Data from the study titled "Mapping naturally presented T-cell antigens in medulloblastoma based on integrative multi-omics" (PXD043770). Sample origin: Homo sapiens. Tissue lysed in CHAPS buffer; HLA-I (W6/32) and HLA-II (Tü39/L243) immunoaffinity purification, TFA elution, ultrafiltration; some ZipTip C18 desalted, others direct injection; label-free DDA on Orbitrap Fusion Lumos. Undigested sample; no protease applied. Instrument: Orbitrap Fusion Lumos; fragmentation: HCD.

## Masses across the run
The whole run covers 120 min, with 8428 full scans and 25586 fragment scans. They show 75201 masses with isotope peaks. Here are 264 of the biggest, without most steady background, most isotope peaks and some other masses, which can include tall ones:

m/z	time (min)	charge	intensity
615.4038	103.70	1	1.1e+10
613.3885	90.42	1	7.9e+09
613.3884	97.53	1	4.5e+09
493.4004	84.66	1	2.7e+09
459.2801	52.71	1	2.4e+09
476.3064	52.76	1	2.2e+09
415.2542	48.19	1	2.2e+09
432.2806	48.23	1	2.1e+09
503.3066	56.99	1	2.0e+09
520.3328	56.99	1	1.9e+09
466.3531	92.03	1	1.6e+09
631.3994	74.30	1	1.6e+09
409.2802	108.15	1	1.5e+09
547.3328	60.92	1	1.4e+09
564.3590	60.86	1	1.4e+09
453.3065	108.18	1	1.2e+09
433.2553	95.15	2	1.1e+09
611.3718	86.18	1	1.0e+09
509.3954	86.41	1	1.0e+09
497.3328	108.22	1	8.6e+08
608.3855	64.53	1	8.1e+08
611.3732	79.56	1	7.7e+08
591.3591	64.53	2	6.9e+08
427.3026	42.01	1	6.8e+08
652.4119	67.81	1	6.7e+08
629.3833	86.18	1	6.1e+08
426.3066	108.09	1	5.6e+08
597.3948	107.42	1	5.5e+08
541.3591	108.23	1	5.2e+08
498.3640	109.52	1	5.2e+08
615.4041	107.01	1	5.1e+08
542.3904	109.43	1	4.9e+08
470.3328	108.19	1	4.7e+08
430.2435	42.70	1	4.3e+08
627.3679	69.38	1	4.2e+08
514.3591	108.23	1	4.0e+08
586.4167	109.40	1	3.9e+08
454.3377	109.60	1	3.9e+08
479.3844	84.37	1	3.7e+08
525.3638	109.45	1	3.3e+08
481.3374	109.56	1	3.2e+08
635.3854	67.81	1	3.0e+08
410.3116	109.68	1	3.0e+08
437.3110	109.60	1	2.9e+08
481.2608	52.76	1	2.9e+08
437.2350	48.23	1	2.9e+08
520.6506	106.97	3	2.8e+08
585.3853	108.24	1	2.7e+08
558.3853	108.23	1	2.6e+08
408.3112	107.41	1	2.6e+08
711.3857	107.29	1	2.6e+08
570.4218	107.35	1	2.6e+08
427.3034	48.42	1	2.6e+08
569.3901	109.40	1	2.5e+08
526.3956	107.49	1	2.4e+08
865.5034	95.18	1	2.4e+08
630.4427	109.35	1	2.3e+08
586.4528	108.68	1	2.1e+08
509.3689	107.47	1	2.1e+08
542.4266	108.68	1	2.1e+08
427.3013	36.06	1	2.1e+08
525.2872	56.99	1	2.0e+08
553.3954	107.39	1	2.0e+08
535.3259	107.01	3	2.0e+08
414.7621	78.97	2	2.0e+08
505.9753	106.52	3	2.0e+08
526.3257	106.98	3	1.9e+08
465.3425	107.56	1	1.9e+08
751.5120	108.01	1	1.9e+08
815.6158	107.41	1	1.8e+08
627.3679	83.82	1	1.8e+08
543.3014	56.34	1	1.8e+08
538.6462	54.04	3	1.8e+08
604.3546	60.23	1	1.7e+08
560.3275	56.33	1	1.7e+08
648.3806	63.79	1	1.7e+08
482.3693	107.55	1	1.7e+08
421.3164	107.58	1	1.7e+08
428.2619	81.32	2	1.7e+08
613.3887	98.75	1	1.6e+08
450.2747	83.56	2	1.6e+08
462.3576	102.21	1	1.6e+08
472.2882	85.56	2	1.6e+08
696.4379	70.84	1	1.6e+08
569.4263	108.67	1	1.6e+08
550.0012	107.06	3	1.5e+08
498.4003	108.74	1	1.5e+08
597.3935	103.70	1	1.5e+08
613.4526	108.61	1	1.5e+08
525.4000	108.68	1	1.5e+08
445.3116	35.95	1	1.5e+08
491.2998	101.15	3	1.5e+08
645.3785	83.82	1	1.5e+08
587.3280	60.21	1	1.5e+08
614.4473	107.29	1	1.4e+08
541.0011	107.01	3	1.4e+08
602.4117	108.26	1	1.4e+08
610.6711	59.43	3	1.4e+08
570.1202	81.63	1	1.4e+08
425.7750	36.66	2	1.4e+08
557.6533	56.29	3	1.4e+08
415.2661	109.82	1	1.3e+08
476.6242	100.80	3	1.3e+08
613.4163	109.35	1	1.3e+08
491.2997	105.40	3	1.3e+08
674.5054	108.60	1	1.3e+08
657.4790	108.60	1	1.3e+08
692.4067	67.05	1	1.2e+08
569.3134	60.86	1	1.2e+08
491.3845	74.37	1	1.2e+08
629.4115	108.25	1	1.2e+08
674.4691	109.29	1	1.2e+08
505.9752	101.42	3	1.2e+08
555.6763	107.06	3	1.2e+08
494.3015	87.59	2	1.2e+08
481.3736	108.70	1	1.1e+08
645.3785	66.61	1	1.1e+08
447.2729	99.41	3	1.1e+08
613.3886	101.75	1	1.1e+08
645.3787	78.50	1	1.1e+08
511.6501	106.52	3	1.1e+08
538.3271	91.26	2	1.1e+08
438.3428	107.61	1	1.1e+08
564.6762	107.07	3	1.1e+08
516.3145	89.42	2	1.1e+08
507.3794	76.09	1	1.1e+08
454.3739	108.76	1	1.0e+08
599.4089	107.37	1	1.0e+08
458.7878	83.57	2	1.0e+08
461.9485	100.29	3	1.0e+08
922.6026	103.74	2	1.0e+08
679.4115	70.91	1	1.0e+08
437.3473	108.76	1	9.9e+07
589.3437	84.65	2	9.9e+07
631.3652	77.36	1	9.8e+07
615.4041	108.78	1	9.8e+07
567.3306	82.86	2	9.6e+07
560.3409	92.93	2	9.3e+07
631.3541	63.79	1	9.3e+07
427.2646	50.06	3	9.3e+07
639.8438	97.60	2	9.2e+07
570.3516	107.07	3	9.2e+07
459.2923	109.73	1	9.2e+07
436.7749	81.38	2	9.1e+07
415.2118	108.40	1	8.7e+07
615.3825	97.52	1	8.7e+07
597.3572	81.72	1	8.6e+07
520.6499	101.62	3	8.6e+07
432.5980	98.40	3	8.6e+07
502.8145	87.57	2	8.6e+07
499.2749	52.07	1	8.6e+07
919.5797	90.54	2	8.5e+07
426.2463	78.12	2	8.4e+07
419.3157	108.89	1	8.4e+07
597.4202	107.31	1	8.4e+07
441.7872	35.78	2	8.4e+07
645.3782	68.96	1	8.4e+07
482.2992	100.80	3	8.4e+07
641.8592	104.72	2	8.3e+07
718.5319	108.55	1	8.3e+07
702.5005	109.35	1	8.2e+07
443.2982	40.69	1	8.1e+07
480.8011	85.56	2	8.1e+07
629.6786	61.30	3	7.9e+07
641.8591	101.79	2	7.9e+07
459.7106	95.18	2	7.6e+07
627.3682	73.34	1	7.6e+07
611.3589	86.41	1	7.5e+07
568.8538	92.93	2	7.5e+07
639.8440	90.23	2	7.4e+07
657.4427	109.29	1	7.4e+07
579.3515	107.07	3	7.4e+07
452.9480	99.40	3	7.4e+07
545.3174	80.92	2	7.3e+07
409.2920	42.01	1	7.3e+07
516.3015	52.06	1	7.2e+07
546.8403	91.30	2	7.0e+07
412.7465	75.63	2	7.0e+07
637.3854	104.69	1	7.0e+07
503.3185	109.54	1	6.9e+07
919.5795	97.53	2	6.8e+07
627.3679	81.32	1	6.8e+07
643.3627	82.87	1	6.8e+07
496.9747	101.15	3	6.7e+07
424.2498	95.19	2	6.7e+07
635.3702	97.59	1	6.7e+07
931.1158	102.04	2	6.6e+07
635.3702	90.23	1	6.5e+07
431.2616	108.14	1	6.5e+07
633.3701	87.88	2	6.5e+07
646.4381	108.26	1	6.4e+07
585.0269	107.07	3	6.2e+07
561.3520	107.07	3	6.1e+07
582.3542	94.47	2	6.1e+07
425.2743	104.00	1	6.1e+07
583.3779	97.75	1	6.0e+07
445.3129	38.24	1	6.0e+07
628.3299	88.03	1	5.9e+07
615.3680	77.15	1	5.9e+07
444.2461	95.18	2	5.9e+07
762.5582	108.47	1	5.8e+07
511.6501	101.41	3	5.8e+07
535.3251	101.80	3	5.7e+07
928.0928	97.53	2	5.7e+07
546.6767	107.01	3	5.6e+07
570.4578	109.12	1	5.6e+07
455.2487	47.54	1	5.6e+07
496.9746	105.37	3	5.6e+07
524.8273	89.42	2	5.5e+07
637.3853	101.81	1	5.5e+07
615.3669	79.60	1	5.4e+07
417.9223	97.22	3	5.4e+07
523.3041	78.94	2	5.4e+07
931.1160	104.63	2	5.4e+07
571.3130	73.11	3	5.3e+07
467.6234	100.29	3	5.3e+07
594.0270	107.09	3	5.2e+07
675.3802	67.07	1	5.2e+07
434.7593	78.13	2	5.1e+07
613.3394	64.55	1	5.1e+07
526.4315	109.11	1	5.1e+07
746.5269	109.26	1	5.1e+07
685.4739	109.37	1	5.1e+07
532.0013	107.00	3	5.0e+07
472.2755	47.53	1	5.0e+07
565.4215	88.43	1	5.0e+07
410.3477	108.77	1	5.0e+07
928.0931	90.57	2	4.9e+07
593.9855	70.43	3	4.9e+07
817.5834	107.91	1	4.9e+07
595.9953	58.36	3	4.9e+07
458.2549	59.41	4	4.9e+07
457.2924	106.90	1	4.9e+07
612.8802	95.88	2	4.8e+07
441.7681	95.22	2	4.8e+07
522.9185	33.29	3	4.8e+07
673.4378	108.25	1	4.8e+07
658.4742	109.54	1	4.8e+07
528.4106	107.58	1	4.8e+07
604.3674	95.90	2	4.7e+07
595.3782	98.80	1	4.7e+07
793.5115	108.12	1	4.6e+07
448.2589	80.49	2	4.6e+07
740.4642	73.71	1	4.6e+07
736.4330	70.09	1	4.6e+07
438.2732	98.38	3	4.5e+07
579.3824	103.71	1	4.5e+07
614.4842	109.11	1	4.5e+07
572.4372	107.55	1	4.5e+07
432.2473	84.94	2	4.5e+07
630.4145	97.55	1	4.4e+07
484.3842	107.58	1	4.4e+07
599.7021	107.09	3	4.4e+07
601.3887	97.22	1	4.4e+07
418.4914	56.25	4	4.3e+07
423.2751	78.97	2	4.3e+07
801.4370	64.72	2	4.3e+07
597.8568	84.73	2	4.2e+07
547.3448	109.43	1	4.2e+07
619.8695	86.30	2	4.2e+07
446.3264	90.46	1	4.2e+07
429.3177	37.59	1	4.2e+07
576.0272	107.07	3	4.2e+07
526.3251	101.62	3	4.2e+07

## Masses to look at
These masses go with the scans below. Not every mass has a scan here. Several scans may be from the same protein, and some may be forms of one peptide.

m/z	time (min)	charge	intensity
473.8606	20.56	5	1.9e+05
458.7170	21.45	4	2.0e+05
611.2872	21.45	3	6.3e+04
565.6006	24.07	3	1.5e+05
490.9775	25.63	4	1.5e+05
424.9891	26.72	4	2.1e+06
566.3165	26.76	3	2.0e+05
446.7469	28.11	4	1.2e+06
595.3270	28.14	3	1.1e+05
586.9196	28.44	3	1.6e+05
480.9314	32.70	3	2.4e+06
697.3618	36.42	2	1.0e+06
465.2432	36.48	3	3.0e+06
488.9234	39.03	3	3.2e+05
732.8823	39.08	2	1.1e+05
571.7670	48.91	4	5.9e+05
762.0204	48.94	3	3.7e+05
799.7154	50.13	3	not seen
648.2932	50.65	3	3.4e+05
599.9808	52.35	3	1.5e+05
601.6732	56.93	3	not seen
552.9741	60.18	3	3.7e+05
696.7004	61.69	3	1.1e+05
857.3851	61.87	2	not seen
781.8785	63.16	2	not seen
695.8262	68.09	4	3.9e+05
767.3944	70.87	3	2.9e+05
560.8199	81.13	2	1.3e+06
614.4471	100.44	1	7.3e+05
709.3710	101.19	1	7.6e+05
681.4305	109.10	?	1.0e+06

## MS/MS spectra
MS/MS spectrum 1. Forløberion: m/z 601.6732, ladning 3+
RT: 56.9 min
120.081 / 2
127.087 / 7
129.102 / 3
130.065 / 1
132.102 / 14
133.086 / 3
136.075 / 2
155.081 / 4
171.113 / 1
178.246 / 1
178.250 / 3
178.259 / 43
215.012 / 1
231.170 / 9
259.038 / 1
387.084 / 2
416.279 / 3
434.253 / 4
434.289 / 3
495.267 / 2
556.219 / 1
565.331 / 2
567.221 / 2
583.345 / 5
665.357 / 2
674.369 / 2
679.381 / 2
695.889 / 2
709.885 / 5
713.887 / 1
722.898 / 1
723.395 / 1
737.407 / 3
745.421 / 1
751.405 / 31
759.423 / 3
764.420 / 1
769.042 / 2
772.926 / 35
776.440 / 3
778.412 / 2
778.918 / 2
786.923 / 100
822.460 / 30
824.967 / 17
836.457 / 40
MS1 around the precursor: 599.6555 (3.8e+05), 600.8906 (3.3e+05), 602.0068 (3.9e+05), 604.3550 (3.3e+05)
Best candidate: GPPPRPQLRATWSGAVL
Est. probability: 90%
Fragment ions:
127.087: a(2)+
132.102: y(1)+
155.081: b(2)+
171.113: internal AV
231.170: y(2)+
679.381: b(12)++
713.887: b(13)-H2O++
722.898: b(13)++
723.395: b(13)++ M+1
751.405: b(14)++
776.440: y(14)++
778.412: b(15)-NH3++
778.918: b(15)-NH3++ M+1
786.923: b(15)++
824.967: y(15)++
836.457: b(16)++

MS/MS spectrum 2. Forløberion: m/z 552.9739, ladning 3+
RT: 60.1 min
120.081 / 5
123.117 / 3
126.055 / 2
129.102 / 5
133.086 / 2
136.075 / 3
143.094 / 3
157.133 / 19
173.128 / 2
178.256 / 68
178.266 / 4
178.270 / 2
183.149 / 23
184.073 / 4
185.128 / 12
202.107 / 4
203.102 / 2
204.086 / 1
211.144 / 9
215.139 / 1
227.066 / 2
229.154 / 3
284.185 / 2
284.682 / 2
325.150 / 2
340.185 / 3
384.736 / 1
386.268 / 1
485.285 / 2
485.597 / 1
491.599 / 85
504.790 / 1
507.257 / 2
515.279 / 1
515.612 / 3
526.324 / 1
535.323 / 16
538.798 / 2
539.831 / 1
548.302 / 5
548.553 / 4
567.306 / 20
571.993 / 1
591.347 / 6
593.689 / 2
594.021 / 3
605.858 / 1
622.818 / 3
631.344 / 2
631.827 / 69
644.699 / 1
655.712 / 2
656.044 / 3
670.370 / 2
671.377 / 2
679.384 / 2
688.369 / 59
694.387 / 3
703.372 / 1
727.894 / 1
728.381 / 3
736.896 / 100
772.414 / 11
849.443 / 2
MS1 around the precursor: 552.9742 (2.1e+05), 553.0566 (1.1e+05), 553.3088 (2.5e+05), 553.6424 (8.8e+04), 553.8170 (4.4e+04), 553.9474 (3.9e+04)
Best candidate: LAPLEGARFALVRED
Est. probability: 99%
Fragment ions:
120.081: imm. F
157.133: a(2)+
183.149: internal PL-CO
185.128: b(2)+
211.144: internal PL
340.185: internal PLE
491.599: y(13)+++
515.279: y(14)+++
538.798: y(9)++
567.306: y(10)++
622.818: y(11)-H2O++
631.344: y(5)+
631.827: y(11)++
688.369: y(12)++
727.894: y(13)-H2O++
728.381: y(13)-NH3++
736.896: y(13)++
772.414: y(14)++
849.443: y(7)+

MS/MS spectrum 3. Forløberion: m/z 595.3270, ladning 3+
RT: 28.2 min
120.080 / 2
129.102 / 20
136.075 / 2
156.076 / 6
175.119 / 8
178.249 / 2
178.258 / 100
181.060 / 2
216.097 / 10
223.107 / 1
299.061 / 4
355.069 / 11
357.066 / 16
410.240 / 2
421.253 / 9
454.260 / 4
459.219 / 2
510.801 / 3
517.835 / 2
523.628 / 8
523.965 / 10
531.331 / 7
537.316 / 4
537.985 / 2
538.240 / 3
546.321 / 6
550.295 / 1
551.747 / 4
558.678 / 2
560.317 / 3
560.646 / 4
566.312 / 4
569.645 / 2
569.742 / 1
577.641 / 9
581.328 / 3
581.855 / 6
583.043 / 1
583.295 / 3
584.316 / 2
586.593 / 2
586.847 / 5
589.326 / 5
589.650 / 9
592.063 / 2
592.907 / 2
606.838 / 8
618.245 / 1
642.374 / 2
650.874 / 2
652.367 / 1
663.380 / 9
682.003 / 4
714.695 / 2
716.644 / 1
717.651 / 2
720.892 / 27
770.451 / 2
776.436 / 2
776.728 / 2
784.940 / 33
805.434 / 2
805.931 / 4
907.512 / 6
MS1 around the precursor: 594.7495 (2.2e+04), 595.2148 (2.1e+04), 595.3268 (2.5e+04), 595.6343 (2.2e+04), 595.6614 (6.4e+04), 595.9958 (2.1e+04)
Best candidate: SQKDILEEKRAVPDR
Est. probability: 99%
Fragment ions:
175.119: y(1)+
216.097: b(2)+
421.253: y(7)++
459.219: b(4)+
523.628: y(13)+++
523.965: y(13)+++ M+1
550.295: y(9)++
566.312: y(14)+++
589.326: precursor-H2O+++
589.650: precursor-NH3+++
606.838: y(10)++
663.380: y(11)++
720.892: y(12)++
784.940: y(13)++
805.434: b(14)++

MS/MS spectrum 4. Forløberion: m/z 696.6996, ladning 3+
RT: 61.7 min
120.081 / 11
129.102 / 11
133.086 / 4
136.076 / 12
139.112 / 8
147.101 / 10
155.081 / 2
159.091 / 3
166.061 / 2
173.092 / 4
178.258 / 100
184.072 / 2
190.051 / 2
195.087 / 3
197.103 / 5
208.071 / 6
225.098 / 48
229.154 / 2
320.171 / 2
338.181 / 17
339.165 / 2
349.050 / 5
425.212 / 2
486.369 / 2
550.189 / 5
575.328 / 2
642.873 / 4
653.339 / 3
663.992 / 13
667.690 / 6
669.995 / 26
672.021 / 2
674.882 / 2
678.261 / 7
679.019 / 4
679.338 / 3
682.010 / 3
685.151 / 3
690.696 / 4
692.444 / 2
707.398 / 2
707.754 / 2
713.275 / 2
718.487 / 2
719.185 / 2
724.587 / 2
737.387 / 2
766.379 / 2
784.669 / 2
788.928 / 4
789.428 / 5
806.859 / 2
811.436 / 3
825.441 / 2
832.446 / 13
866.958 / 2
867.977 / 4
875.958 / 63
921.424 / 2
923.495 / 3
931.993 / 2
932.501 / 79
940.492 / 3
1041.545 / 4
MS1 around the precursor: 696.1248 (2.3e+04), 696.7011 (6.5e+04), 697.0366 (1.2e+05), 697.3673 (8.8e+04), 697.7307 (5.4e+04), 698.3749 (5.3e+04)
Best candidate: SHLSSYEIITPWRLTRE
Est. probability: 90%
Fragment ions:
136.076: imm. Y
159.091: imm. W
197.103: a(2)+
225.098: b(2)+
320.171: b(3)-H2O+
338.181: b(3)+
425.212: b(4)+
642.873: y(10)++
667.690: y(16)+++
690.696: precursor-H2O+++
707.398: y(11)++
788.928: y(12)++
789.428: y(12)++ M+1
832.446: y(13)++
866.958: y(14)-H2O++
875.958: y(14)++
923.495: y(15)-H2O++
932.501: y(15)++
940.492: y(7)-NH3+
1041.545: y(8)-NH3+

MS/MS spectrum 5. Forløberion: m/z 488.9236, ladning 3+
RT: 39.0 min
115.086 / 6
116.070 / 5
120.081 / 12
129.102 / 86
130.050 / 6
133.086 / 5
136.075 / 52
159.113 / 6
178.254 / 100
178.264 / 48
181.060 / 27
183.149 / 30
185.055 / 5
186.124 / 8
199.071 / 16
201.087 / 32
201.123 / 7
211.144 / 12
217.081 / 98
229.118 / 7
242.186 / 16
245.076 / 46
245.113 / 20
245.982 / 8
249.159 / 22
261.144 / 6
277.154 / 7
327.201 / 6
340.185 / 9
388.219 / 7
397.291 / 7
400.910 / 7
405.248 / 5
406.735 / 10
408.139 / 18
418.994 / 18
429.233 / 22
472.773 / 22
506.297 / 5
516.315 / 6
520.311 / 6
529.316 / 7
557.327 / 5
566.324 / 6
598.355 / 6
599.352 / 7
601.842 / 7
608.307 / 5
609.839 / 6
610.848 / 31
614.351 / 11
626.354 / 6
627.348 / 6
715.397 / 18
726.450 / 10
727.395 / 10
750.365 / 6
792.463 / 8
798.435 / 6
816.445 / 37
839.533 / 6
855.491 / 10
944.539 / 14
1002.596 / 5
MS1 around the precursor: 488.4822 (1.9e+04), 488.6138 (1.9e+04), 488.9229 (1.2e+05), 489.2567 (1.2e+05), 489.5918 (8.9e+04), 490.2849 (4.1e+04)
Best candidate: DEYLKTTGKPIEA
Est. probability: 99%
Fragment ions:
136.075: imm. Y
183.149: internal PI-CO
186.124: internal GK
201.087: y(2)-H2O+
211.144: internal PI
217.081: a(2)+
242.186: internal LK
245.076: b(2)+
249.159: internal YL-CO
277.154: internal YL
340.185: internal PIE
388.219: internal KTTG
405.248: internal YLK
408.139: b(3)+
429.233: y(4)+
472.773: y(9)++
506.297: internal YLKT
520.311: y(10)-H2O++
529.316: y(10)++
557.327: y(5)+
601.842: y(11)-H2O++
610.848: y(11)++
614.351: y(6)+
715.397: y(7)+
750.365: b(6)+
798.435: y(8)-H2O+
816.445: y(8)+
944.539: y(9)+

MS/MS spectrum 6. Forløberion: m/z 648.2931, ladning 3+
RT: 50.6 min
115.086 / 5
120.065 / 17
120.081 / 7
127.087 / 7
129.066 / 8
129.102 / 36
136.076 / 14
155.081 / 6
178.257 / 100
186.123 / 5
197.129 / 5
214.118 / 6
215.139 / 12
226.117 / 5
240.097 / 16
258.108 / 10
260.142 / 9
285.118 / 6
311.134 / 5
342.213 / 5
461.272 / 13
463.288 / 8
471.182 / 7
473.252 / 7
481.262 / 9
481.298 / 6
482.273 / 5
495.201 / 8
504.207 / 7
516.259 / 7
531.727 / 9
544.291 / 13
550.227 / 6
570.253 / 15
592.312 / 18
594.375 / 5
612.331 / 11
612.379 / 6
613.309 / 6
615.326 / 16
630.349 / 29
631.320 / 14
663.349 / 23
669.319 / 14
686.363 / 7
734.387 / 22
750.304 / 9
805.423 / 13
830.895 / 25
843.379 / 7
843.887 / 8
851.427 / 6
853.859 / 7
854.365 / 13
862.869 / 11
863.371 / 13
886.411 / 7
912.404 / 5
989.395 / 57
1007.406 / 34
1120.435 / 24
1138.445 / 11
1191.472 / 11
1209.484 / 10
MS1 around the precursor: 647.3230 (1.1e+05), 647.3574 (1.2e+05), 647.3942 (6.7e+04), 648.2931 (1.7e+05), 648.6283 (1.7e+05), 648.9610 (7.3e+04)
Best candidate: EQAERYDDMAAAMKNVT
Est. probability: 99%
Fragment ions:
120.065: y(1)+
136.076: imm. Y
186.123: internal NV-CO
214.118: internal NV
240.097: b(2)-H2O+
258.108: b(2)+
260.142: internal MK
311.134: b(3)-H2O+
342.213: internal KNV
461.272: y(4)+
473.252: internal MKNV
495.201: b(8)-H2O++
504.207: b(8)++
550.227: internal RYDD
592.312: y(5)+
663.349: y(6)+
734.387: y(7)+
805.423: y(8)+
843.379: y(15)++
843.887: y(15)++ M+1
853.859: b(15)-H2O++
854.365: b(15)-NH3++
862.869: b(15)++
863.371: b(15)++ M+1
912.404: b(16)++
989.395: b(8)-H2O+
1007.406: b(8)+
1120.435: b(9)-H2O+
1138.445: b(9)+
1191.472: b(10)-H2O+
1209.484: b(10)+

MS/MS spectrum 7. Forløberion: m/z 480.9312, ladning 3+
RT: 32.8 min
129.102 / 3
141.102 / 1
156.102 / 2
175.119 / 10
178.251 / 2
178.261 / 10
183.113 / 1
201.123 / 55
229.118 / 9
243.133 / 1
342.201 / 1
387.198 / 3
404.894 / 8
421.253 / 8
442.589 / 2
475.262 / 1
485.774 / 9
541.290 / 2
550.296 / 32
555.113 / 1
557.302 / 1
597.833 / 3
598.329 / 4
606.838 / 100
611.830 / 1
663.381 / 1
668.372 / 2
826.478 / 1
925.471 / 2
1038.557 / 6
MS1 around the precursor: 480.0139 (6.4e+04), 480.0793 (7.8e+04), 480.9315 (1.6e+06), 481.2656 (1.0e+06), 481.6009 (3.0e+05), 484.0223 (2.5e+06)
Compared with scan 3, this peptide measures about 343.19 Da lighter. The peaks in common include scan 3's y(1)+, y(7)++, y(9)++, y(10)++ and y(11)++.
Best candidate: DILEEKRAVPDR
Est. probability: 99%
Fragment ions:
175.119: y(1)+
201.123: a(2)+
229.118: b(2)+
243.133: internal LE
342.201: b(3)+
387.198: y(3)+
404.894: y(10)+++
421.253: y(7)++
442.589: y(11)+++
485.774: y(8)++
541.290: y(9)-H2O++
550.296: y(9)++
557.302: y(5)+
597.833: y(10)-H2O++
598.329: y(10)-NH3++
606.838: y(10)++
663.381: y(11)++

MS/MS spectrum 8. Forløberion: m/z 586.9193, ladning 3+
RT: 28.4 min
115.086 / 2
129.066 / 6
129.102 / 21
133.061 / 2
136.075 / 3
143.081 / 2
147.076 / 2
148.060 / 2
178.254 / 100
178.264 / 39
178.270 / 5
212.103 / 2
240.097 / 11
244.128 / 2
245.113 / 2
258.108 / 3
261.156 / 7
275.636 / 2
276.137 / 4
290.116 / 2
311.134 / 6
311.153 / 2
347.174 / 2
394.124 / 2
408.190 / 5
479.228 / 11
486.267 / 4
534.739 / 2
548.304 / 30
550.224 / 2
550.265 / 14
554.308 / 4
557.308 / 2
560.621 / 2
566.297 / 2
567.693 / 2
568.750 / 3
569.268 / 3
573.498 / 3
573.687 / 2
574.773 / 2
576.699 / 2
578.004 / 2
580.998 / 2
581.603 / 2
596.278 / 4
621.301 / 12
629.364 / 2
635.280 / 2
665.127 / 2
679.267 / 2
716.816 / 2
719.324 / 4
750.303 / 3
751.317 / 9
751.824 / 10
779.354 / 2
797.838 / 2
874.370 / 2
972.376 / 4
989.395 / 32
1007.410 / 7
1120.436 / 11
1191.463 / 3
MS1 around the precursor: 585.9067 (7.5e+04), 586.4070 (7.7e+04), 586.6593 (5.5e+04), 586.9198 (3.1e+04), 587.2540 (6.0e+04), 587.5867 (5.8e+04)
Compared with scan 6, this peptide measures about 184.12 Da lighter. The peaks in common include scan 6's b(2)+ and b(8)+. Moved by the same mass, divided by the ion's charge: scan 6's y(5)+ to 408.190 (y(3)+ here), y(6)+ to 479.228 (y(4)+ here), y(7)+ to 550.265 (y(5)+ here), y(8)+ to 621.301 (y(6)+ here), y(15)++ to 751.317 (y(13)++ here).
Best candidate: EQAERYDDMAAAM[Oxidation]KN
Est. probability: 99%
Fragment ions:
133.061: y(1)+
136.075: imm. Y
240.097: b(2)-H2O+
244.128: y(2)-NH3+
258.108: b(2)+
261.156: y(2)+
275.636: y(5)++
290.116: internal AAM[Oxidation]
311.134: b(3)-H2O+
311.153: y(6)++
347.174: internal AM[Oxidation]K
394.124: internal YDD
408.190: y(3)+
479.228: y(4)+
486.267: y(5)-CH4SO+
550.224: internal RYDD
550.265: y(5)+
596.278: b(5)-H2O+
621.301: y(6)+
719.324: y(13)-CH4SO++
751.317: y(13)++
751.824: y(13)++ M+1
874.370: b(7)-H2O+
989.395: b(8)-H2O+
1007.410: b(8)+
1120.436: b(9)-H2O+
1191.463: b(10)-H2O+

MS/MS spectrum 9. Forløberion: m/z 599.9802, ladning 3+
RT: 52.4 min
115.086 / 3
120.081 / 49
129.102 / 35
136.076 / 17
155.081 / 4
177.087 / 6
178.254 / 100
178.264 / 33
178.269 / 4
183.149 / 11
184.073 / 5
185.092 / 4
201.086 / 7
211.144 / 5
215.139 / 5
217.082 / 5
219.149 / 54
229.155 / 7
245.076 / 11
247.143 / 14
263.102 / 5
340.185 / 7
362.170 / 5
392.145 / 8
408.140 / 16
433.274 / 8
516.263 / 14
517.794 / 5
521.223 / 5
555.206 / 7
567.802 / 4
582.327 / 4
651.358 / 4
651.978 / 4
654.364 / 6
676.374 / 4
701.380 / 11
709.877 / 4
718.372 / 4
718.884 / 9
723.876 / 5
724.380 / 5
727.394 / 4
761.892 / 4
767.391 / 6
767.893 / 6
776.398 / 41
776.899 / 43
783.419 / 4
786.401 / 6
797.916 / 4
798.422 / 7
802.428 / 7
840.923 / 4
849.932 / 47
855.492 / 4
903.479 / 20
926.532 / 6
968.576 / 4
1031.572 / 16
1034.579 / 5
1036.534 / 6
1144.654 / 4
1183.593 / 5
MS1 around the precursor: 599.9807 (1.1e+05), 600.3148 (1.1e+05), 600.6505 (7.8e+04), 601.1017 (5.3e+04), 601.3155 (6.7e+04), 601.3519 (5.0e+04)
Best candidate: VFDEYLKTTGKPIEAS
Est. probability: 99%
Fragment ions:
120.081: imm. F
136.076: imm. Y
177.087: y(2)+
183.149: internal PI-CO
201.086: internal EA
211.144: internal PI
217.082: internal DE-CO
219.149: a(2)+
245.076: internal DE
247.143: b(2)+
263.102: internal FD
340.185: internal PIE
362.170: b(3)+
392.145: internal FDE
408.140: internal DEY
516.263: y(5)+
521.223: internal DEYL
555.206: internal FDEY
654.364: y(12)++
701.380: y(7)+
709.877: y(13)-H2O++
718.884: y(13)++
767.391: y(14)-H2O++
767.893: y(14)-H2O++ M+1
776.398: y(14)++
776.899: y(14)++ M+1
802.428: y(8)+
840.923: y(15)-H2O++
849.932: y(15)++
903.479: y(9)+
1031.572: y(10)+
1144.654: y(11)+

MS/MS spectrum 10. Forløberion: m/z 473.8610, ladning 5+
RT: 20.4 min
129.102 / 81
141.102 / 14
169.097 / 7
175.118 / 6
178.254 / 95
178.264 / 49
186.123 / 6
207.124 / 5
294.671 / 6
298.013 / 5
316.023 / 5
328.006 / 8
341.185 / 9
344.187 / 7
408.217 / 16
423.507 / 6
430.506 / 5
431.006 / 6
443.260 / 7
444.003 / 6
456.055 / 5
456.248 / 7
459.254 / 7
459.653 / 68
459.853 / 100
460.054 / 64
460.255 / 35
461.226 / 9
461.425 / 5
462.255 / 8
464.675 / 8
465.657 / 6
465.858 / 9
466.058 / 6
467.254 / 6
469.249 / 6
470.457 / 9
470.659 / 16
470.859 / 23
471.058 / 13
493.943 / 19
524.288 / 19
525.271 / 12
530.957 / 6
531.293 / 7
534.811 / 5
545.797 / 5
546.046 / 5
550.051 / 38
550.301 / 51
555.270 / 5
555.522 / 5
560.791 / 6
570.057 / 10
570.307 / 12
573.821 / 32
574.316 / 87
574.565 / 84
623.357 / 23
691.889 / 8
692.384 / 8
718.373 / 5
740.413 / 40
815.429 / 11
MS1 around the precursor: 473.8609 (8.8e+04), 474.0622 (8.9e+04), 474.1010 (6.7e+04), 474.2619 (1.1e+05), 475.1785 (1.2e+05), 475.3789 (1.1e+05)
Best candidate: APARPGHAQPHVVYKRQAPER
Est. probability: 90%
Fragment ions:
141.102: a(2)+
169.097: b(2)+
175.118: y(1)+
344.187: b(7)++
459.653: y(20)^5
459.853: y(20)^5 M+1
460.054: y(20)^5 M+2
460.255: y(20)^5 M+3
470.457: precursor-NH3^5
470.659: precursor-NH3^5 M+1
470.859: precursor-NH3^5 M+2
471.058: precursor-NH3^5 M+3
493.943: y(12)+++
524.288: y(8)++
560.791: b(11)++
573.821: y(9)++
623.357: y(10)++
691.889: y(11)++
692.384: y(11)++ M+1
740.413: y(12)++

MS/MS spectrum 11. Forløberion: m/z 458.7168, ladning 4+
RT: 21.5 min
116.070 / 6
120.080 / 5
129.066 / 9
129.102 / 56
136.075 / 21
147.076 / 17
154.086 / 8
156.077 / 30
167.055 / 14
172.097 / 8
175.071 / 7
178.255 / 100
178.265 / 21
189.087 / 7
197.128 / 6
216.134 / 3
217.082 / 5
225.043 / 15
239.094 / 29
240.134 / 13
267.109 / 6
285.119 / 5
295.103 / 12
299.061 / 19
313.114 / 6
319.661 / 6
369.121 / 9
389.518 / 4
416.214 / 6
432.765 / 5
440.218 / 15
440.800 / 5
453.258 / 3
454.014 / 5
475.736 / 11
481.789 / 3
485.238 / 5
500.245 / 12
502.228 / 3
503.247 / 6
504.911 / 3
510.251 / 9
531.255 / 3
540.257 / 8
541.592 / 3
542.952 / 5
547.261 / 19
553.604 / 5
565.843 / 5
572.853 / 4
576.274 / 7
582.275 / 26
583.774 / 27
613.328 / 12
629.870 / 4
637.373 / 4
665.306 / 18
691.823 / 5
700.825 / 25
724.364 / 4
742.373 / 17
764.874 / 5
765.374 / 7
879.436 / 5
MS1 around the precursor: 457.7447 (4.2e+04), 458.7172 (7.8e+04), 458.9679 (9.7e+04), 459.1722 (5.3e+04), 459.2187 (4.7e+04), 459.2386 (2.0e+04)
Best candidate: SSEKAYSEAHEISKEH
Est. probability: 99%
Fragment ions:
136.075: imm. Y
147.076: a(2)+
156.077: y(1)+
175.071: b(2)+
189.087: internal SE-CO
216.134: internal SK
217.082: internal SE
267.109: y(2)-H2O+
285.119: y(2)+
389.518: y(10)+++
416.214: internal SEKA
440.218: y(7)++
475.736: y(8)++
485.238: b(5)-H2O+
500.245: y(4)+
503.247: b(5)+
510.251: y(13)+++
531.255: y(9)-H2O++
540.257: y(9)++
582.275: y(15)+++
583.774: y(10)++
613.328: y(5)+
665.306: y(11)++
691.823: y(12)-H2O++
700.825: y(12)++
724.364: y(6)-H2O+
742.373: y(6)+
764.874: y(13)++
765.374: y(13)++ M+1
879.436: y(7)+

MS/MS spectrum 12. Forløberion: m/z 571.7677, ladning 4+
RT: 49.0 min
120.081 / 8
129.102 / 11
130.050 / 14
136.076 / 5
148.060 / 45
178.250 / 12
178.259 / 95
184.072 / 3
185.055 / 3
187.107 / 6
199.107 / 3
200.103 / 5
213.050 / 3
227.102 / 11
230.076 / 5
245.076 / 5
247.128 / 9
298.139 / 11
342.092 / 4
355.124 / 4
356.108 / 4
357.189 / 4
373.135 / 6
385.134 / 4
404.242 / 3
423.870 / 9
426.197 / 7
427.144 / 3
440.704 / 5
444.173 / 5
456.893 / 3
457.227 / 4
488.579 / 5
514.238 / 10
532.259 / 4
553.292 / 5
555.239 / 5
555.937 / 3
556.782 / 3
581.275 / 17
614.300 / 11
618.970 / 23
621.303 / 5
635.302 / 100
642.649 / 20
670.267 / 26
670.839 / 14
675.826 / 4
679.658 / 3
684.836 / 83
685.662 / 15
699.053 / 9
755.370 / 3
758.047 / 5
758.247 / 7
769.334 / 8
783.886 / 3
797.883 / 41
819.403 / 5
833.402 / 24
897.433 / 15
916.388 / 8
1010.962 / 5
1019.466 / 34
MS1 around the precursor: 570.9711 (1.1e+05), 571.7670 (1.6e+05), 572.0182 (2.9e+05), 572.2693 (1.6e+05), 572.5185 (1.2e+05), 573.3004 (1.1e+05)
Best candidate: RREGDHEFLEVPEAQEDVE
Est. probability: 99%
Fragment ions:
120.081: imm. F
130.050: y(1)-H2O+
148.060: y(1)+
199.107: internal PE-CO
200.103: internal AQ
227.102: internal PE
245.076: internal ED
247.128: y(2)+
298.139: internal PEA
355.124: internal QED-H2O
373.135: internal QED
423.870: b(10)+++
426.197: internal PEAQ
440.704: b(7)++
444.173: internal AQED
456.893: b(11)+++
457.227: b(11)+++ M+1
514.238: b(8)++
532.259: b(13)+++
555.239: internal PEAQE
555.937: b(14)+++
614.300: b(5)+
635.302: b(10)++
670.267: internal PEAQED
675.826: b(11)-H2O++
684.836: b(11)++
797.883: b(13)++
833.402: b(14)++
897.433: b(15)++
916.388: y(8)+
1019.466: b(17)++

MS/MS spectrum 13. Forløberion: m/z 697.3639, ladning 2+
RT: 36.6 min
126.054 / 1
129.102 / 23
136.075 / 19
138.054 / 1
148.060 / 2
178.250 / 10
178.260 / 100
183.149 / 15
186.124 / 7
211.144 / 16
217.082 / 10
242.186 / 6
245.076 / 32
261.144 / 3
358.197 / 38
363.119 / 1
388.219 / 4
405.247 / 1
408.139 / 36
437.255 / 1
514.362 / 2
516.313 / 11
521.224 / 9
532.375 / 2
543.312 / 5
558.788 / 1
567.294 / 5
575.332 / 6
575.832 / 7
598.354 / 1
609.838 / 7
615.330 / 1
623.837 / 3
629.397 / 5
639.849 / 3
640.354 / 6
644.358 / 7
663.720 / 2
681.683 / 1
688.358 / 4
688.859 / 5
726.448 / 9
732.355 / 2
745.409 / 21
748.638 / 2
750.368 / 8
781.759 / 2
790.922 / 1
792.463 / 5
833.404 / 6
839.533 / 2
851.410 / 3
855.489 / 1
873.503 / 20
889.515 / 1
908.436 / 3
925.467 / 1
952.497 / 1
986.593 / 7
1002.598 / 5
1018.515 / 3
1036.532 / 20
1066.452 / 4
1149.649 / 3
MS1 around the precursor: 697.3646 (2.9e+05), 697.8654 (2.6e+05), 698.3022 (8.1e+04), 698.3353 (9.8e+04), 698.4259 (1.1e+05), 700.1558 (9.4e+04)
Against scan 5, this peptide measures about 71.04 Da lighter. Shared peaks include that scan's b(2)+, b(3)+ and b(6)+. Moved by the same mass: that scan's y(4)+ to 358.197 (y(3)+ here), y(6)+ to 543.312 (y(5)+ here), y(7)+ to 644.358 (y(6)+ here), y(8)+ to 745.409 (y(7)+ here), y(9)+ to 873.503 (y(8)+ here).
Best candidate: DEYLKTTGKPIE
Est. probability: 99%
Fragment ions:
136.075: imm. Y
148.060: y(1)+
183.149: internal PI-CO
186.124: internal GK
211.144: internal PI
217.082: a(2)+
242.186: internal LK
245.076: b(2)+
261.144: y(2)+
358.197: y(3)+
388.219: internal KTTG
405.247: internal YLK
408.139: b(3)+
437.255: y(8)++
521.224: b(4)+
543.312: y(5)+
567.294: b(10)++
575.332: y(10)++
575.832: y(10)++ M+1
615.330: b(11)-NH3++
623.837: b(11)++
639.849: y(11)++
644.358: y(6)+
688.358: precursor-H2O++
688.859: precursor-H2O++ M+1
732.355: b(6)-H2O+
745.409: y(7)+
750.368: b(6)+
833.404: b(7)-H2O+
851.410: b(7)+
855.489: y(8)-H2O+
873.503: y(8)+
908.436: b(8)+
986.593: y(9)+
1018.515: b(9)-H2O+
1036.532: b(9)+
1149.649: y(10)+

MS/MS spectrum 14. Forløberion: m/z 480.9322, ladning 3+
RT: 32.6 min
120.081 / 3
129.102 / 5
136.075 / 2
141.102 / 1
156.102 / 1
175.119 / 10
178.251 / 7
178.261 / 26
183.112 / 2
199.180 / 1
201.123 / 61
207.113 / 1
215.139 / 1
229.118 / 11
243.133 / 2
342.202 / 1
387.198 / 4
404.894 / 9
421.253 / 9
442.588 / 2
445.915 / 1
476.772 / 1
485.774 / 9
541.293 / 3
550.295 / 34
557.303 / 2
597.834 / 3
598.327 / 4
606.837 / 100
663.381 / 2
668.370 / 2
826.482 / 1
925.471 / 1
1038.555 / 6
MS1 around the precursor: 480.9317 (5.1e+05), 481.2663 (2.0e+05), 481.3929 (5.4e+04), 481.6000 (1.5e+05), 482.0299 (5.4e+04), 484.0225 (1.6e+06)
Same precursor as scan 7 and at about the same time. The peaks in common include that scan's y(5)+, y(7)++, y(8)++, y(9)++, y(10)++, y(10)+++, y(11)++ and y(11)+++.
Best candidate: DILEEKRAVPDR
Est. probability: 99%
Fragment ions:
175.119: y(1)+
201.123: a(2)+
215.139: internal LE-CO
229.118: b(2)+
243.133: internal LE
342.202: b(3)+
387.198: y(3)+
404.894: y(10)+++
421.253: y(7)++
442.588: y(11)+++
476.772: y(8)-H2O++
485.774: y(8)++
541.293: y(9)-H2O++
550.295: y(9)++
557.303: y(5)+
597.834: y(10)-H2O++
598.327: y(10)-NH3++
606.837: y(10)++
663.381: y(11)++

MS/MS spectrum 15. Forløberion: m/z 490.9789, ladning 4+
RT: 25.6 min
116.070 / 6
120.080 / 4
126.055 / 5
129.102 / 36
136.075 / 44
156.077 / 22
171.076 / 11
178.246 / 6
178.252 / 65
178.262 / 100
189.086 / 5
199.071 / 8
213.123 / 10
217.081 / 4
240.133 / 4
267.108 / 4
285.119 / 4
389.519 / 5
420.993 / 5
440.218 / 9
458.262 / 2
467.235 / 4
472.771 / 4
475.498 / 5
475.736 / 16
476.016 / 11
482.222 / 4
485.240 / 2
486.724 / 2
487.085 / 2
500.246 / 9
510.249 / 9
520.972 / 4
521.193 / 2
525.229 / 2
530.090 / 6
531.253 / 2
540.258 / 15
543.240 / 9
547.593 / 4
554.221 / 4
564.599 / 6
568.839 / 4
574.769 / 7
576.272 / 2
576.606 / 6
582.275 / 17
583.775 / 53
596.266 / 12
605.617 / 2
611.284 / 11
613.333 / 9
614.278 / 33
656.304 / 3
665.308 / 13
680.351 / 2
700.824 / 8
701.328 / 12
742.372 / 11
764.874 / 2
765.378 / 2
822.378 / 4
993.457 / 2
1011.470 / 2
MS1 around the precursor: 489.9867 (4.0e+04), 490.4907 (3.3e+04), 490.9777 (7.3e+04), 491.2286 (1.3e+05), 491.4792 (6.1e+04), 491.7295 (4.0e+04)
Against scan 11, the neutral mass is about 129.05 Da heavier. Shared peaks include scan 11's y(9)++, y(10)++, y(10)+++, y(11)++, y(12)++, y(13)++, y(13)+++ and y(15)+++.
Best candidate: ESSEKAYSEAHEISKEH
Est. probability: 99%
Fragment ions:
136.075: imm. Y
156.077: y(1)+
189.086: a(2)+
199.071: b(2)-H2O+
217.081: b(2)+
267.108: y(2)-H2O+
285.119: y(2)+
389.519: y(10)+++
440.218: y(7)++
458.262: internal EISK
475.736: y(8)++
486.724: precursor-NH3++++
500.246: y(4)+
510.249: y(13)+++
531.253: y(9)-H2O++
540.258: y(9)++
543.240: b(5)-H2O+
574.769: y(10)-H2O++
582.275: y(15)+++
583.775: y(10)++
611.284: y(16)+++
613.333: y(5)+
614.278: b(6)-H2O+
656.304: y(11)-H2O++
665.308: y(11)++
700.824: y(12)++
701.328: y(12)++ M+1
742.372: y(6)+
764.874: y(13)++
765.378: y(13)++ M+1

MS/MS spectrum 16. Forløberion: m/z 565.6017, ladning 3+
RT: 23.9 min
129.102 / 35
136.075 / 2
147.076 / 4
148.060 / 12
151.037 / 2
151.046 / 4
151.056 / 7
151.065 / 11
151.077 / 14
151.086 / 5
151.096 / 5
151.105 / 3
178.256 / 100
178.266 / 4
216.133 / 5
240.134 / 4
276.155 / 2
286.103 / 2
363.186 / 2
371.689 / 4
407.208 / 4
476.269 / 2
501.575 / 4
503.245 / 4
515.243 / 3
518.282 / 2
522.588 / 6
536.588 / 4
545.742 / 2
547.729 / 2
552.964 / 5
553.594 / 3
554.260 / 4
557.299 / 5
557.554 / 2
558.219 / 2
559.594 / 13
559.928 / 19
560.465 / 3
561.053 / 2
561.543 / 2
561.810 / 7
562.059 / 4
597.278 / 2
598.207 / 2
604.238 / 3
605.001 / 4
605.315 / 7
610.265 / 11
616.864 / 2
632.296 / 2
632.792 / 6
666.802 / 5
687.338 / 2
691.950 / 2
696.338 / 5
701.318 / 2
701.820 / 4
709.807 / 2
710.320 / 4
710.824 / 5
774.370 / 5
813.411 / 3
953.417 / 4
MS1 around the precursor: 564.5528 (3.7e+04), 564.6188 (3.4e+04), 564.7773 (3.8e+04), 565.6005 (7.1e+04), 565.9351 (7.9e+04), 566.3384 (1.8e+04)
Relative to scan 11, this peptide measures about 137.05 Da lighter. Recurring here: that scan's b(5)+. Moved by the same mass, divided by the ion's charge: that scan's y(2)+ to 148.060 (y(1)+ here), y(4)+ to 363.186 (y(3)+ here), y(5)+ to 476.269 (y(4)+ here), y(6)+ to 605.315 (y(5)+ here), y(7)++ to 371.689 (y(6)++ here).
Best candidate: SSEKAYSEAHEISKE
Est. probability: 99%
Fragment ions:
136.075: imm. Y
147.076: a(2)+
148.060: y(1)+
276.155: y(2)+
286.103: b(3)-H2O+
363.186: y(3)+
371.689: y(6)++
407.208: y(7)++
476.269: y(4)+
503.245: b(5)+
515.243: y(9)++
536.588: y(14)+++
545.742: b(10)++
559.594: precursor-H2O+++
559.928: precursor-NH3+++
605.315: y(5)+
610.265: b(11)++
632.296: y(11)++
666.802: b(12)++
687.338: y(12)-H2O++
696.338: y(12)++
701.318: b(13)-H2O++
710.320: b(13)++
710.824: b(13)++ M+1
774.370: b(14)++
813.411: y(7)+
953.417: b(9)+

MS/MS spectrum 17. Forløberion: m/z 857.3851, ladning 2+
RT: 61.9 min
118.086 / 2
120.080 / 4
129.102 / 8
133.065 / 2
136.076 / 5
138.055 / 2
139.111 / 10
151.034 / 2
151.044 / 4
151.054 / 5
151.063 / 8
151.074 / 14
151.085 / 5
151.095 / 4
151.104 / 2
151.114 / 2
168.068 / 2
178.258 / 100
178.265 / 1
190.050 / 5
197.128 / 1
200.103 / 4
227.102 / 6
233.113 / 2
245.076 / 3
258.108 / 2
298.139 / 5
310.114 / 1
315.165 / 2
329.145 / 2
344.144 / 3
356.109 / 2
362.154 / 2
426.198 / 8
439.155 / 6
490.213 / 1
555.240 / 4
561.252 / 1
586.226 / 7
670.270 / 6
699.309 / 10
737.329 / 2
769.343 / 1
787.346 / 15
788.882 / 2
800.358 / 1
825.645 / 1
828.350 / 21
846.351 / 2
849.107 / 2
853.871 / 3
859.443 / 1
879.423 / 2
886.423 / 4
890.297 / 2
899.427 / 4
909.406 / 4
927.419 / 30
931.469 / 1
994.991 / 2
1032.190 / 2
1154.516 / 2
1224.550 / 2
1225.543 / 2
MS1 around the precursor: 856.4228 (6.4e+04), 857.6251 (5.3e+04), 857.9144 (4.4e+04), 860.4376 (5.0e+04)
Best candidate: GDHEFLEVPEAQEDV
Est. probability: 99%
Fragment ions:
118.086: y(1)+
120.080: imm. F
233.113: y(2)+
298.139: internal PEA
310.114: b(3)+
329.145: internal EAQ
344.144: y(3)-H2O+
362.154: y(3)+
426.198: internal PEAQ
439.155: b(4)+
490.213: y(4)+
555.240: internal PEAQE
561.252: y(5)+
586.226: b(5)+
670.270: internal PEAQED
699.309: b(6)+
787.346: y(7)+
800.358: a(7)+
828.350: b(7)+
899.427: a(8)+
909.406: b(8)-H2O+
927.419: b(8)+
1224.550: b(11)+
1225.543: b(11)+ M+1

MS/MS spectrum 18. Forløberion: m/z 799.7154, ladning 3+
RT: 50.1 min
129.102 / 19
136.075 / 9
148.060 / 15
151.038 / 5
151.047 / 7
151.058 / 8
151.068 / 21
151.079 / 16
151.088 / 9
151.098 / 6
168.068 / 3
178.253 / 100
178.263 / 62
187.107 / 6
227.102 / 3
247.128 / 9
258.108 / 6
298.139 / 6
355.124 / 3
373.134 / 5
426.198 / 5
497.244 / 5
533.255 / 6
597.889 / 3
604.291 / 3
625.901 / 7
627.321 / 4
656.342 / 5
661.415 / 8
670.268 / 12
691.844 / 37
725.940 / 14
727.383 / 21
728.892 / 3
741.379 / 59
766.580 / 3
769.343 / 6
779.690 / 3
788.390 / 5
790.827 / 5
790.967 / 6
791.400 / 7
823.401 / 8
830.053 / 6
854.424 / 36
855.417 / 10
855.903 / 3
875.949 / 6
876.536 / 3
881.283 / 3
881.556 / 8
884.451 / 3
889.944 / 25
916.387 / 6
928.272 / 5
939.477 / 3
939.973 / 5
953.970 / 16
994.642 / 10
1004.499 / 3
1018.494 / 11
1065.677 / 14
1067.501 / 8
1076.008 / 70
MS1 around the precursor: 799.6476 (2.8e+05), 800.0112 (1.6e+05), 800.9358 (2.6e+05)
Against scan 12, the neutral mass is about 113.08 Da heavier. Recurring here: scan 12's y(1)+, y(2)+ and y(8)+. Moved by the same mass, divided by the ion's charge: that scan's b(5)+ to 727.383 (b(6)+ here), b(7)++ to 497.244 (b(8)++ here), b(10)++ to 691.844 (b(11)++ here), b(11)++ to 741.379 (b(12)++ here), b(13)++ to 854.424 (b(14)++ here).
Best candidate: LRREGDHEFLEVPEAQEDVE
Est. probability: 99%
Fragment ions:
148.060: y(1)+
247.128: y(2)+
298.139: internal PEA
355.124: internal QED-H2O
373.134: internal QED
426.198: internal PEAQ
497.244: b(8)++
627.321: b(10)++
670.268: internal PEAQED
691.844: b(11)++
727.383: b(6)+
741.379: b(12)++
854.424: b(14)++
889.944: b(15)++
916.387: y(8)+
953.970: b(16)++
1018.494: b(17)++
1067.501: b(18)-NH3++
1076.008: b(18)++

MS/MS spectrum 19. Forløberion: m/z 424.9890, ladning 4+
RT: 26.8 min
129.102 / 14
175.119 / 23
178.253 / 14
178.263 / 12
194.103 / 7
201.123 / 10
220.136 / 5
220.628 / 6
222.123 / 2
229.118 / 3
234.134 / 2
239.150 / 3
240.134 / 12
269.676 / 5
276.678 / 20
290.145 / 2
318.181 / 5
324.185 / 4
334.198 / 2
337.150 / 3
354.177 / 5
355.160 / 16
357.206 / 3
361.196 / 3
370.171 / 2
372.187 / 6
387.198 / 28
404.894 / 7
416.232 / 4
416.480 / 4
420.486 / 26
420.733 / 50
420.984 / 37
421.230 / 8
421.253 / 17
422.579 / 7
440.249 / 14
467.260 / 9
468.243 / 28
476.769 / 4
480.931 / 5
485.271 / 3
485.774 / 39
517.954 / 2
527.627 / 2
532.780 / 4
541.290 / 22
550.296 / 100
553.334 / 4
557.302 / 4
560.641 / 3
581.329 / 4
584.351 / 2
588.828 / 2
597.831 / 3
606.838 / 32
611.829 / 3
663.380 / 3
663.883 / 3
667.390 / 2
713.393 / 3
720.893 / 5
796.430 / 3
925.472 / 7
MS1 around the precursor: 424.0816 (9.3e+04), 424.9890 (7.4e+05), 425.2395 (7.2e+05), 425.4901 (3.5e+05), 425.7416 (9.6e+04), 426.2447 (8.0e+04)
Relative to scan 3, this peptide measures about 87.03 Da lighter. The peaks in common include scan 3's y(1)+, y(7)++, y(9)++, y(10)++, y(11)++ and y(12)++. Moved by the same mass: that scan's b(4)+ to 372.187 (b(3)+ here).
Best candidate: QKDILEEKRAVPDR
Est. probability: 99%
Fragment ions:
175.119: y(1)+
194.103: y(3)++
201.123: internal DI-CO
229.118: internal DI
234.134: b(4)-H2O++
239.150: b(2)-H2O+
240.134: b(2)-NH3+
290.145: y(2)+
324.185: y(8)+++
354.177: b(3)-H2O+
355.160: b(3)-NH3+
357.206: y(6)++
370.171: y(3)-NH3+
372.187: b(3)+
387.198: y(3)+
404.894: y(10)+++
420.486: precursor-H2O++++
420.733: precursor-NH3++++
420.984: precursor-NH3++++ M+1
421.253: y(7)++
467.260: b(4)-H2O+
468.243: b(4)-NH3+
476.769: y(8)-H2O++
480.931: y(12)+++
485.271: b(4)+
485.774: y(8)++
541.290: y(9)-H2O++
550.296: y(9)++
557.302: y(5)+
581.329: b(5)-NH3+
597.831: b(10)-NH3++
606.838: y(10)++
663.380: y(11)++
663.883: y(11)++ M+1
720.893: y(12)++

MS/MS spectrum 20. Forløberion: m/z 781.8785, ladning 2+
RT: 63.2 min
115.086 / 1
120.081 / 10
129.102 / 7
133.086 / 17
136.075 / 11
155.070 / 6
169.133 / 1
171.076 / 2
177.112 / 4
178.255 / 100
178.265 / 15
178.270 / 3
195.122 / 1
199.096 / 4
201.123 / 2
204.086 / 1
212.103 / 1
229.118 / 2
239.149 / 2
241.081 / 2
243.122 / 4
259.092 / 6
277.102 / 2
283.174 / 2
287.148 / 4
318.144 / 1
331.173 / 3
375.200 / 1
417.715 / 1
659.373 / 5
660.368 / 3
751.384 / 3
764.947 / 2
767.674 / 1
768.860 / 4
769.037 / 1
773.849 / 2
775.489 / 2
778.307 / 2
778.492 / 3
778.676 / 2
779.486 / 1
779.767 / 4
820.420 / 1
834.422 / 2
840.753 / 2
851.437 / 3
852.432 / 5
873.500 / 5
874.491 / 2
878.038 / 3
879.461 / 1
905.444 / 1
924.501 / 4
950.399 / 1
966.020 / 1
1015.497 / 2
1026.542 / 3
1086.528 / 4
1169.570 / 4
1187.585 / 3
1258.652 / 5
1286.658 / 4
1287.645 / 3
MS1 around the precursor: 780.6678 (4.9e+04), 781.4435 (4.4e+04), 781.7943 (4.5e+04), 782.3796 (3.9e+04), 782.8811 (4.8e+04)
Best candidate: SRGFGFVTYATVEE
Est. probability: 90%
Fragment ions:
120.081: imm. F
136.075: imm. Y
259.092: y(2)-H2O+
277.102: y(2)+
417.715: b(8)-H2O++
751.384: b(7)+
834.422: b(8)-H2O+
852.432: b(8)+
1015.497: b(9)+
1086.528: b(10)+
1169.570: b(11)-H2O+
1187.585: b(11)+
1258.652: a(12)+
1286.658: b(12)+

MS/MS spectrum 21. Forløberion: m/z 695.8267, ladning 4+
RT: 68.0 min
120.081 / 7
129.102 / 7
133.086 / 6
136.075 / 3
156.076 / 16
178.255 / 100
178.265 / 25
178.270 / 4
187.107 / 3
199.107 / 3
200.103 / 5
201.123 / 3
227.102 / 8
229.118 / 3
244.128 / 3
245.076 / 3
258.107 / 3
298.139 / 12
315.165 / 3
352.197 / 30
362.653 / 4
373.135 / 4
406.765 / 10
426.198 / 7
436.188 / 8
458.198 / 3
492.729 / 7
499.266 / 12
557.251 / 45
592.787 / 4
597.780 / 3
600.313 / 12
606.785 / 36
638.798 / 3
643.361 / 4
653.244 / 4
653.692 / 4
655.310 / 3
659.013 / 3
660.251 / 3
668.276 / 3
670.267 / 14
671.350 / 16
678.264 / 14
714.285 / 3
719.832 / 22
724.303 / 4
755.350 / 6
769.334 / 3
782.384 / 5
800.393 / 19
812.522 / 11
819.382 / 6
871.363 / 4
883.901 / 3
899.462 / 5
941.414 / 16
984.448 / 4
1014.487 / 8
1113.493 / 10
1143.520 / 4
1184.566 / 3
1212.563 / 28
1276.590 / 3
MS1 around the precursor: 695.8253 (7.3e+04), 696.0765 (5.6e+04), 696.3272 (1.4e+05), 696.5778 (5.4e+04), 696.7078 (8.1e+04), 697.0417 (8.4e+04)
Best candidate: REGDHEFLEVPEAQEDVEATFPVH
Est. probability: 99%
Fragment ions:
120.081: imm. F
156.076: y(1)+
199.107: internal PE-CO
200.103: internal AQ
201.123: internal EV-CO
227.102: internal PE
229.118: internal EV
245.076: internal ED
258.107: internal QE
298.139: internal PEA
352.197: y(3)+
362.653: b(6)++
373.135: internal QED
426.198: internal PEAQ
436.188: b(7)++
458.198: b(4)+
492.729: b(8)++
499.266: y(4)+
557.251: b(9)++
597.780: b(10)-H2O++
600.313: y(5)+
606.785: b(10)++
655.310: b(11)++
670.267: internal PEAQED
671.350: y(6)+
719.832: b(12)++
724.303: b(6)+
755.350: b(13)++
782.384: y(7)-H2O+
800.393: y(7)+
819.382: b(14)++
871.363: b(7)+
883.901: b(15)++
899.462: y(8)+
941.414: b(16)++
984.448: b(8)+
1014.487: y(9)+
1113.493: b(9)+
1143.520: y(10)+
1184.566: a(10)+
1212.563: b(10)+

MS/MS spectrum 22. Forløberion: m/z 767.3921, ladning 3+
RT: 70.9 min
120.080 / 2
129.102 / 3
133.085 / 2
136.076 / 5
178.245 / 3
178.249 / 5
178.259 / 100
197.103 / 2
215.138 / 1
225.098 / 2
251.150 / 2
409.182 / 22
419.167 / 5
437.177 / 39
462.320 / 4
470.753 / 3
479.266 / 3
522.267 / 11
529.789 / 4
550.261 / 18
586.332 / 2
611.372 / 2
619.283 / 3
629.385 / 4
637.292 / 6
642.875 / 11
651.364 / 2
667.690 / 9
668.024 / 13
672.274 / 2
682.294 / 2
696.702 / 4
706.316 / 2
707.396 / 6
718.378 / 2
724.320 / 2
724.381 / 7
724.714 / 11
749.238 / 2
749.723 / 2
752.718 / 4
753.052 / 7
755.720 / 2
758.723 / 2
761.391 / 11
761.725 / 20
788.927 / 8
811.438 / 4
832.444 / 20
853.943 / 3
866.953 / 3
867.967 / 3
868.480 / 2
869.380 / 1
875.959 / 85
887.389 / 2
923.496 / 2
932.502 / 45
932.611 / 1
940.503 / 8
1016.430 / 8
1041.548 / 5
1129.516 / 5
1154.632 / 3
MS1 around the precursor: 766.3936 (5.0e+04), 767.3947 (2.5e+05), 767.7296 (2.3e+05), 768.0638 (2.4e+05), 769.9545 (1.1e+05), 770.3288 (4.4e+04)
Compared with scan 4, the neutral mass is about 212.08 Da heavier. Shared peaks include scan 4's y(10)++, y(11)++, y(12)++, y(13)++, y(14)++, y(15)++ and y(16)+++. Moved by the same mass: scan 4's b(2)+ to 437.177 (b(4)+ here), b(3)+ to 550.261 (b(5)+ here), b(4)+ to 637.292 (b(6)+ here).
Best candidate: [Gln->pyro-Glu]-QTSHLSSYEIITPWRLTRE
Est. probability: 99%
Fragment ions:
136.076: imm. Y
197.103: internal SH-CO
215.138: internal IT
225.098: internal SH
251.150: internal HL
409.182: a(4)+
419.167: b(4)-H2O+
437.177: b(4)+
470.753: y(7)-NH3++
479.266: y(7)++
522.267: a(5)+
529.789: y(8)++
550.261: b(5)+
586.332: y(9)++
619.283: b(6)-H2O+
637.292: b(6)+
642.875: y(10)++
667.690: y(16)+++
668.024: y(16)+++ M+1
696.702: y(17)+++
706.316: b(7)-H2O+
707.396: y(11)++
724.320: b(7)+
761.391: precursor-H2O+++
761.725: precursor-H2O+++ M+1
788.927: y(12)++
832.444: y(13)++
866.953: y(14)-H2O++
869.380: b(8)-H2O+
875.959: y(14)++
887.389: b(8)+
923.496: y(15)-H2O++
932.502: y(15)++
940.503: y(7)-NH3+
1016.430: b(9)+
1041.548: y(8)-NH3+
1129.516: b(10)+
1154.632: y(9)-NH3+

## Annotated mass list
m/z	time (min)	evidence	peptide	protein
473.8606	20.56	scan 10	APARPGHAQPHVVYKRQAPER	ADAMTS7
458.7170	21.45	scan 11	SSEKAYSEAHEISKEH	YWHAG
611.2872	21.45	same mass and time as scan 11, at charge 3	SSEKAYSEAHEISKEH	YWHAG
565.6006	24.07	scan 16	SSEKAYSEAHEISKE	YWHAG
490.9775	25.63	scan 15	ESSEKAYSEAHEISKEH	YWHAG
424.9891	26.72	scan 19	QKDILEEKRAVPDR	HLA-DPB1
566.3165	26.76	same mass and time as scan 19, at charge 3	QKDILEEKRAVPDR	HLA-DPB1
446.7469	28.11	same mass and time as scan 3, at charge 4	SQKDILEEKRAVPDR	HLA-DPB1
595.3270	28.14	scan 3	SQKDILEEKRAVPDR	HLA-DPB1
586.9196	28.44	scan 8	EQAERYDDMAAAM[Oxidation]KN	YWHAG
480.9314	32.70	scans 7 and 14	DILEEKRAVPDR	HLA-DPB1
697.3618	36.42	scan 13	DEYLKTTGKPIE	ANXA6
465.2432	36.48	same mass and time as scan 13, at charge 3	DEYLKTTGKPIE	ANXA6
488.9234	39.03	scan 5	DEYLKTTGKPIEA	ANXA6
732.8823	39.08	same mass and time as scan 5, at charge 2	DEYLKTTGKPIEA	ANXA6
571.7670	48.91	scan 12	RREGDHEFLEVPEAQEDVE	A1BG
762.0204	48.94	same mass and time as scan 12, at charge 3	RREGDHEFLEVPEAQEDVE	A1BG
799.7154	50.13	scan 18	LRREGDHEFLEVPEAQEDVE	A1BG
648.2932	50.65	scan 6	EQAERYDDMAAAMKNVT	YWHAG
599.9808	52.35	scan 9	VFDEYLKTTGKPIEAS	ANXA6
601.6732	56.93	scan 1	GPPPRPQLRATWSGAVL	A1BG
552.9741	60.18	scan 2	LAPLEGARFALVRED	A1BG
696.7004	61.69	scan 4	SHLSSYEIITPWRLTRE	ADAM9
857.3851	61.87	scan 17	GDHEFLEVPEAQEDV	A1BG
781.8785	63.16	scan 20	SRGFGFVTYATVEE	HNRNPA1 (or a close relative)
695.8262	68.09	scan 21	REGDHEFLEVPEAQEDVEATFPVH	A1BG
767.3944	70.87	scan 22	[Gln->pyro-Glu]-QTSHLSSYEIITPWRLTRE	ADAM9
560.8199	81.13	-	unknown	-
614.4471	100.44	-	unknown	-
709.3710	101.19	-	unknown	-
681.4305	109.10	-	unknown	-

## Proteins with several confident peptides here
- Scans 1, 2, 12, 17, 18 and 21: 6 peptides of Alpha-1B-glycoprotein (A1BG, P04217). These scans cover residues 150-175, 326-340 and 398-414 of its 495 residues.
- Scans 3, 7, 14 and 19: 3 peptides of HLA class II histocompatibility antigen, DP beta 1 chain (HLA-DPB1, P04440). These scans cover residues 90-104 of its 258 residues.
- Scans 4 and 22: 2 peptides of Disintegrin and metalloproteinase domain-containing protein 9 (ADAM9, Q13443). These scans cover residues 36-54 of its 819 residues.
- Scans 5, 9 and 13: 3 peptides of Annexin A6 (ANXA6, P08133). These scans cover residues 214-229 of its 673 residues.
- Scans 6, 8, 11, 15 and 16: 5 peptides of 14-3-3 protein gamma (YWHAG, P61981). These scans cover residues 15-31 and 148-164 of its 247 residues.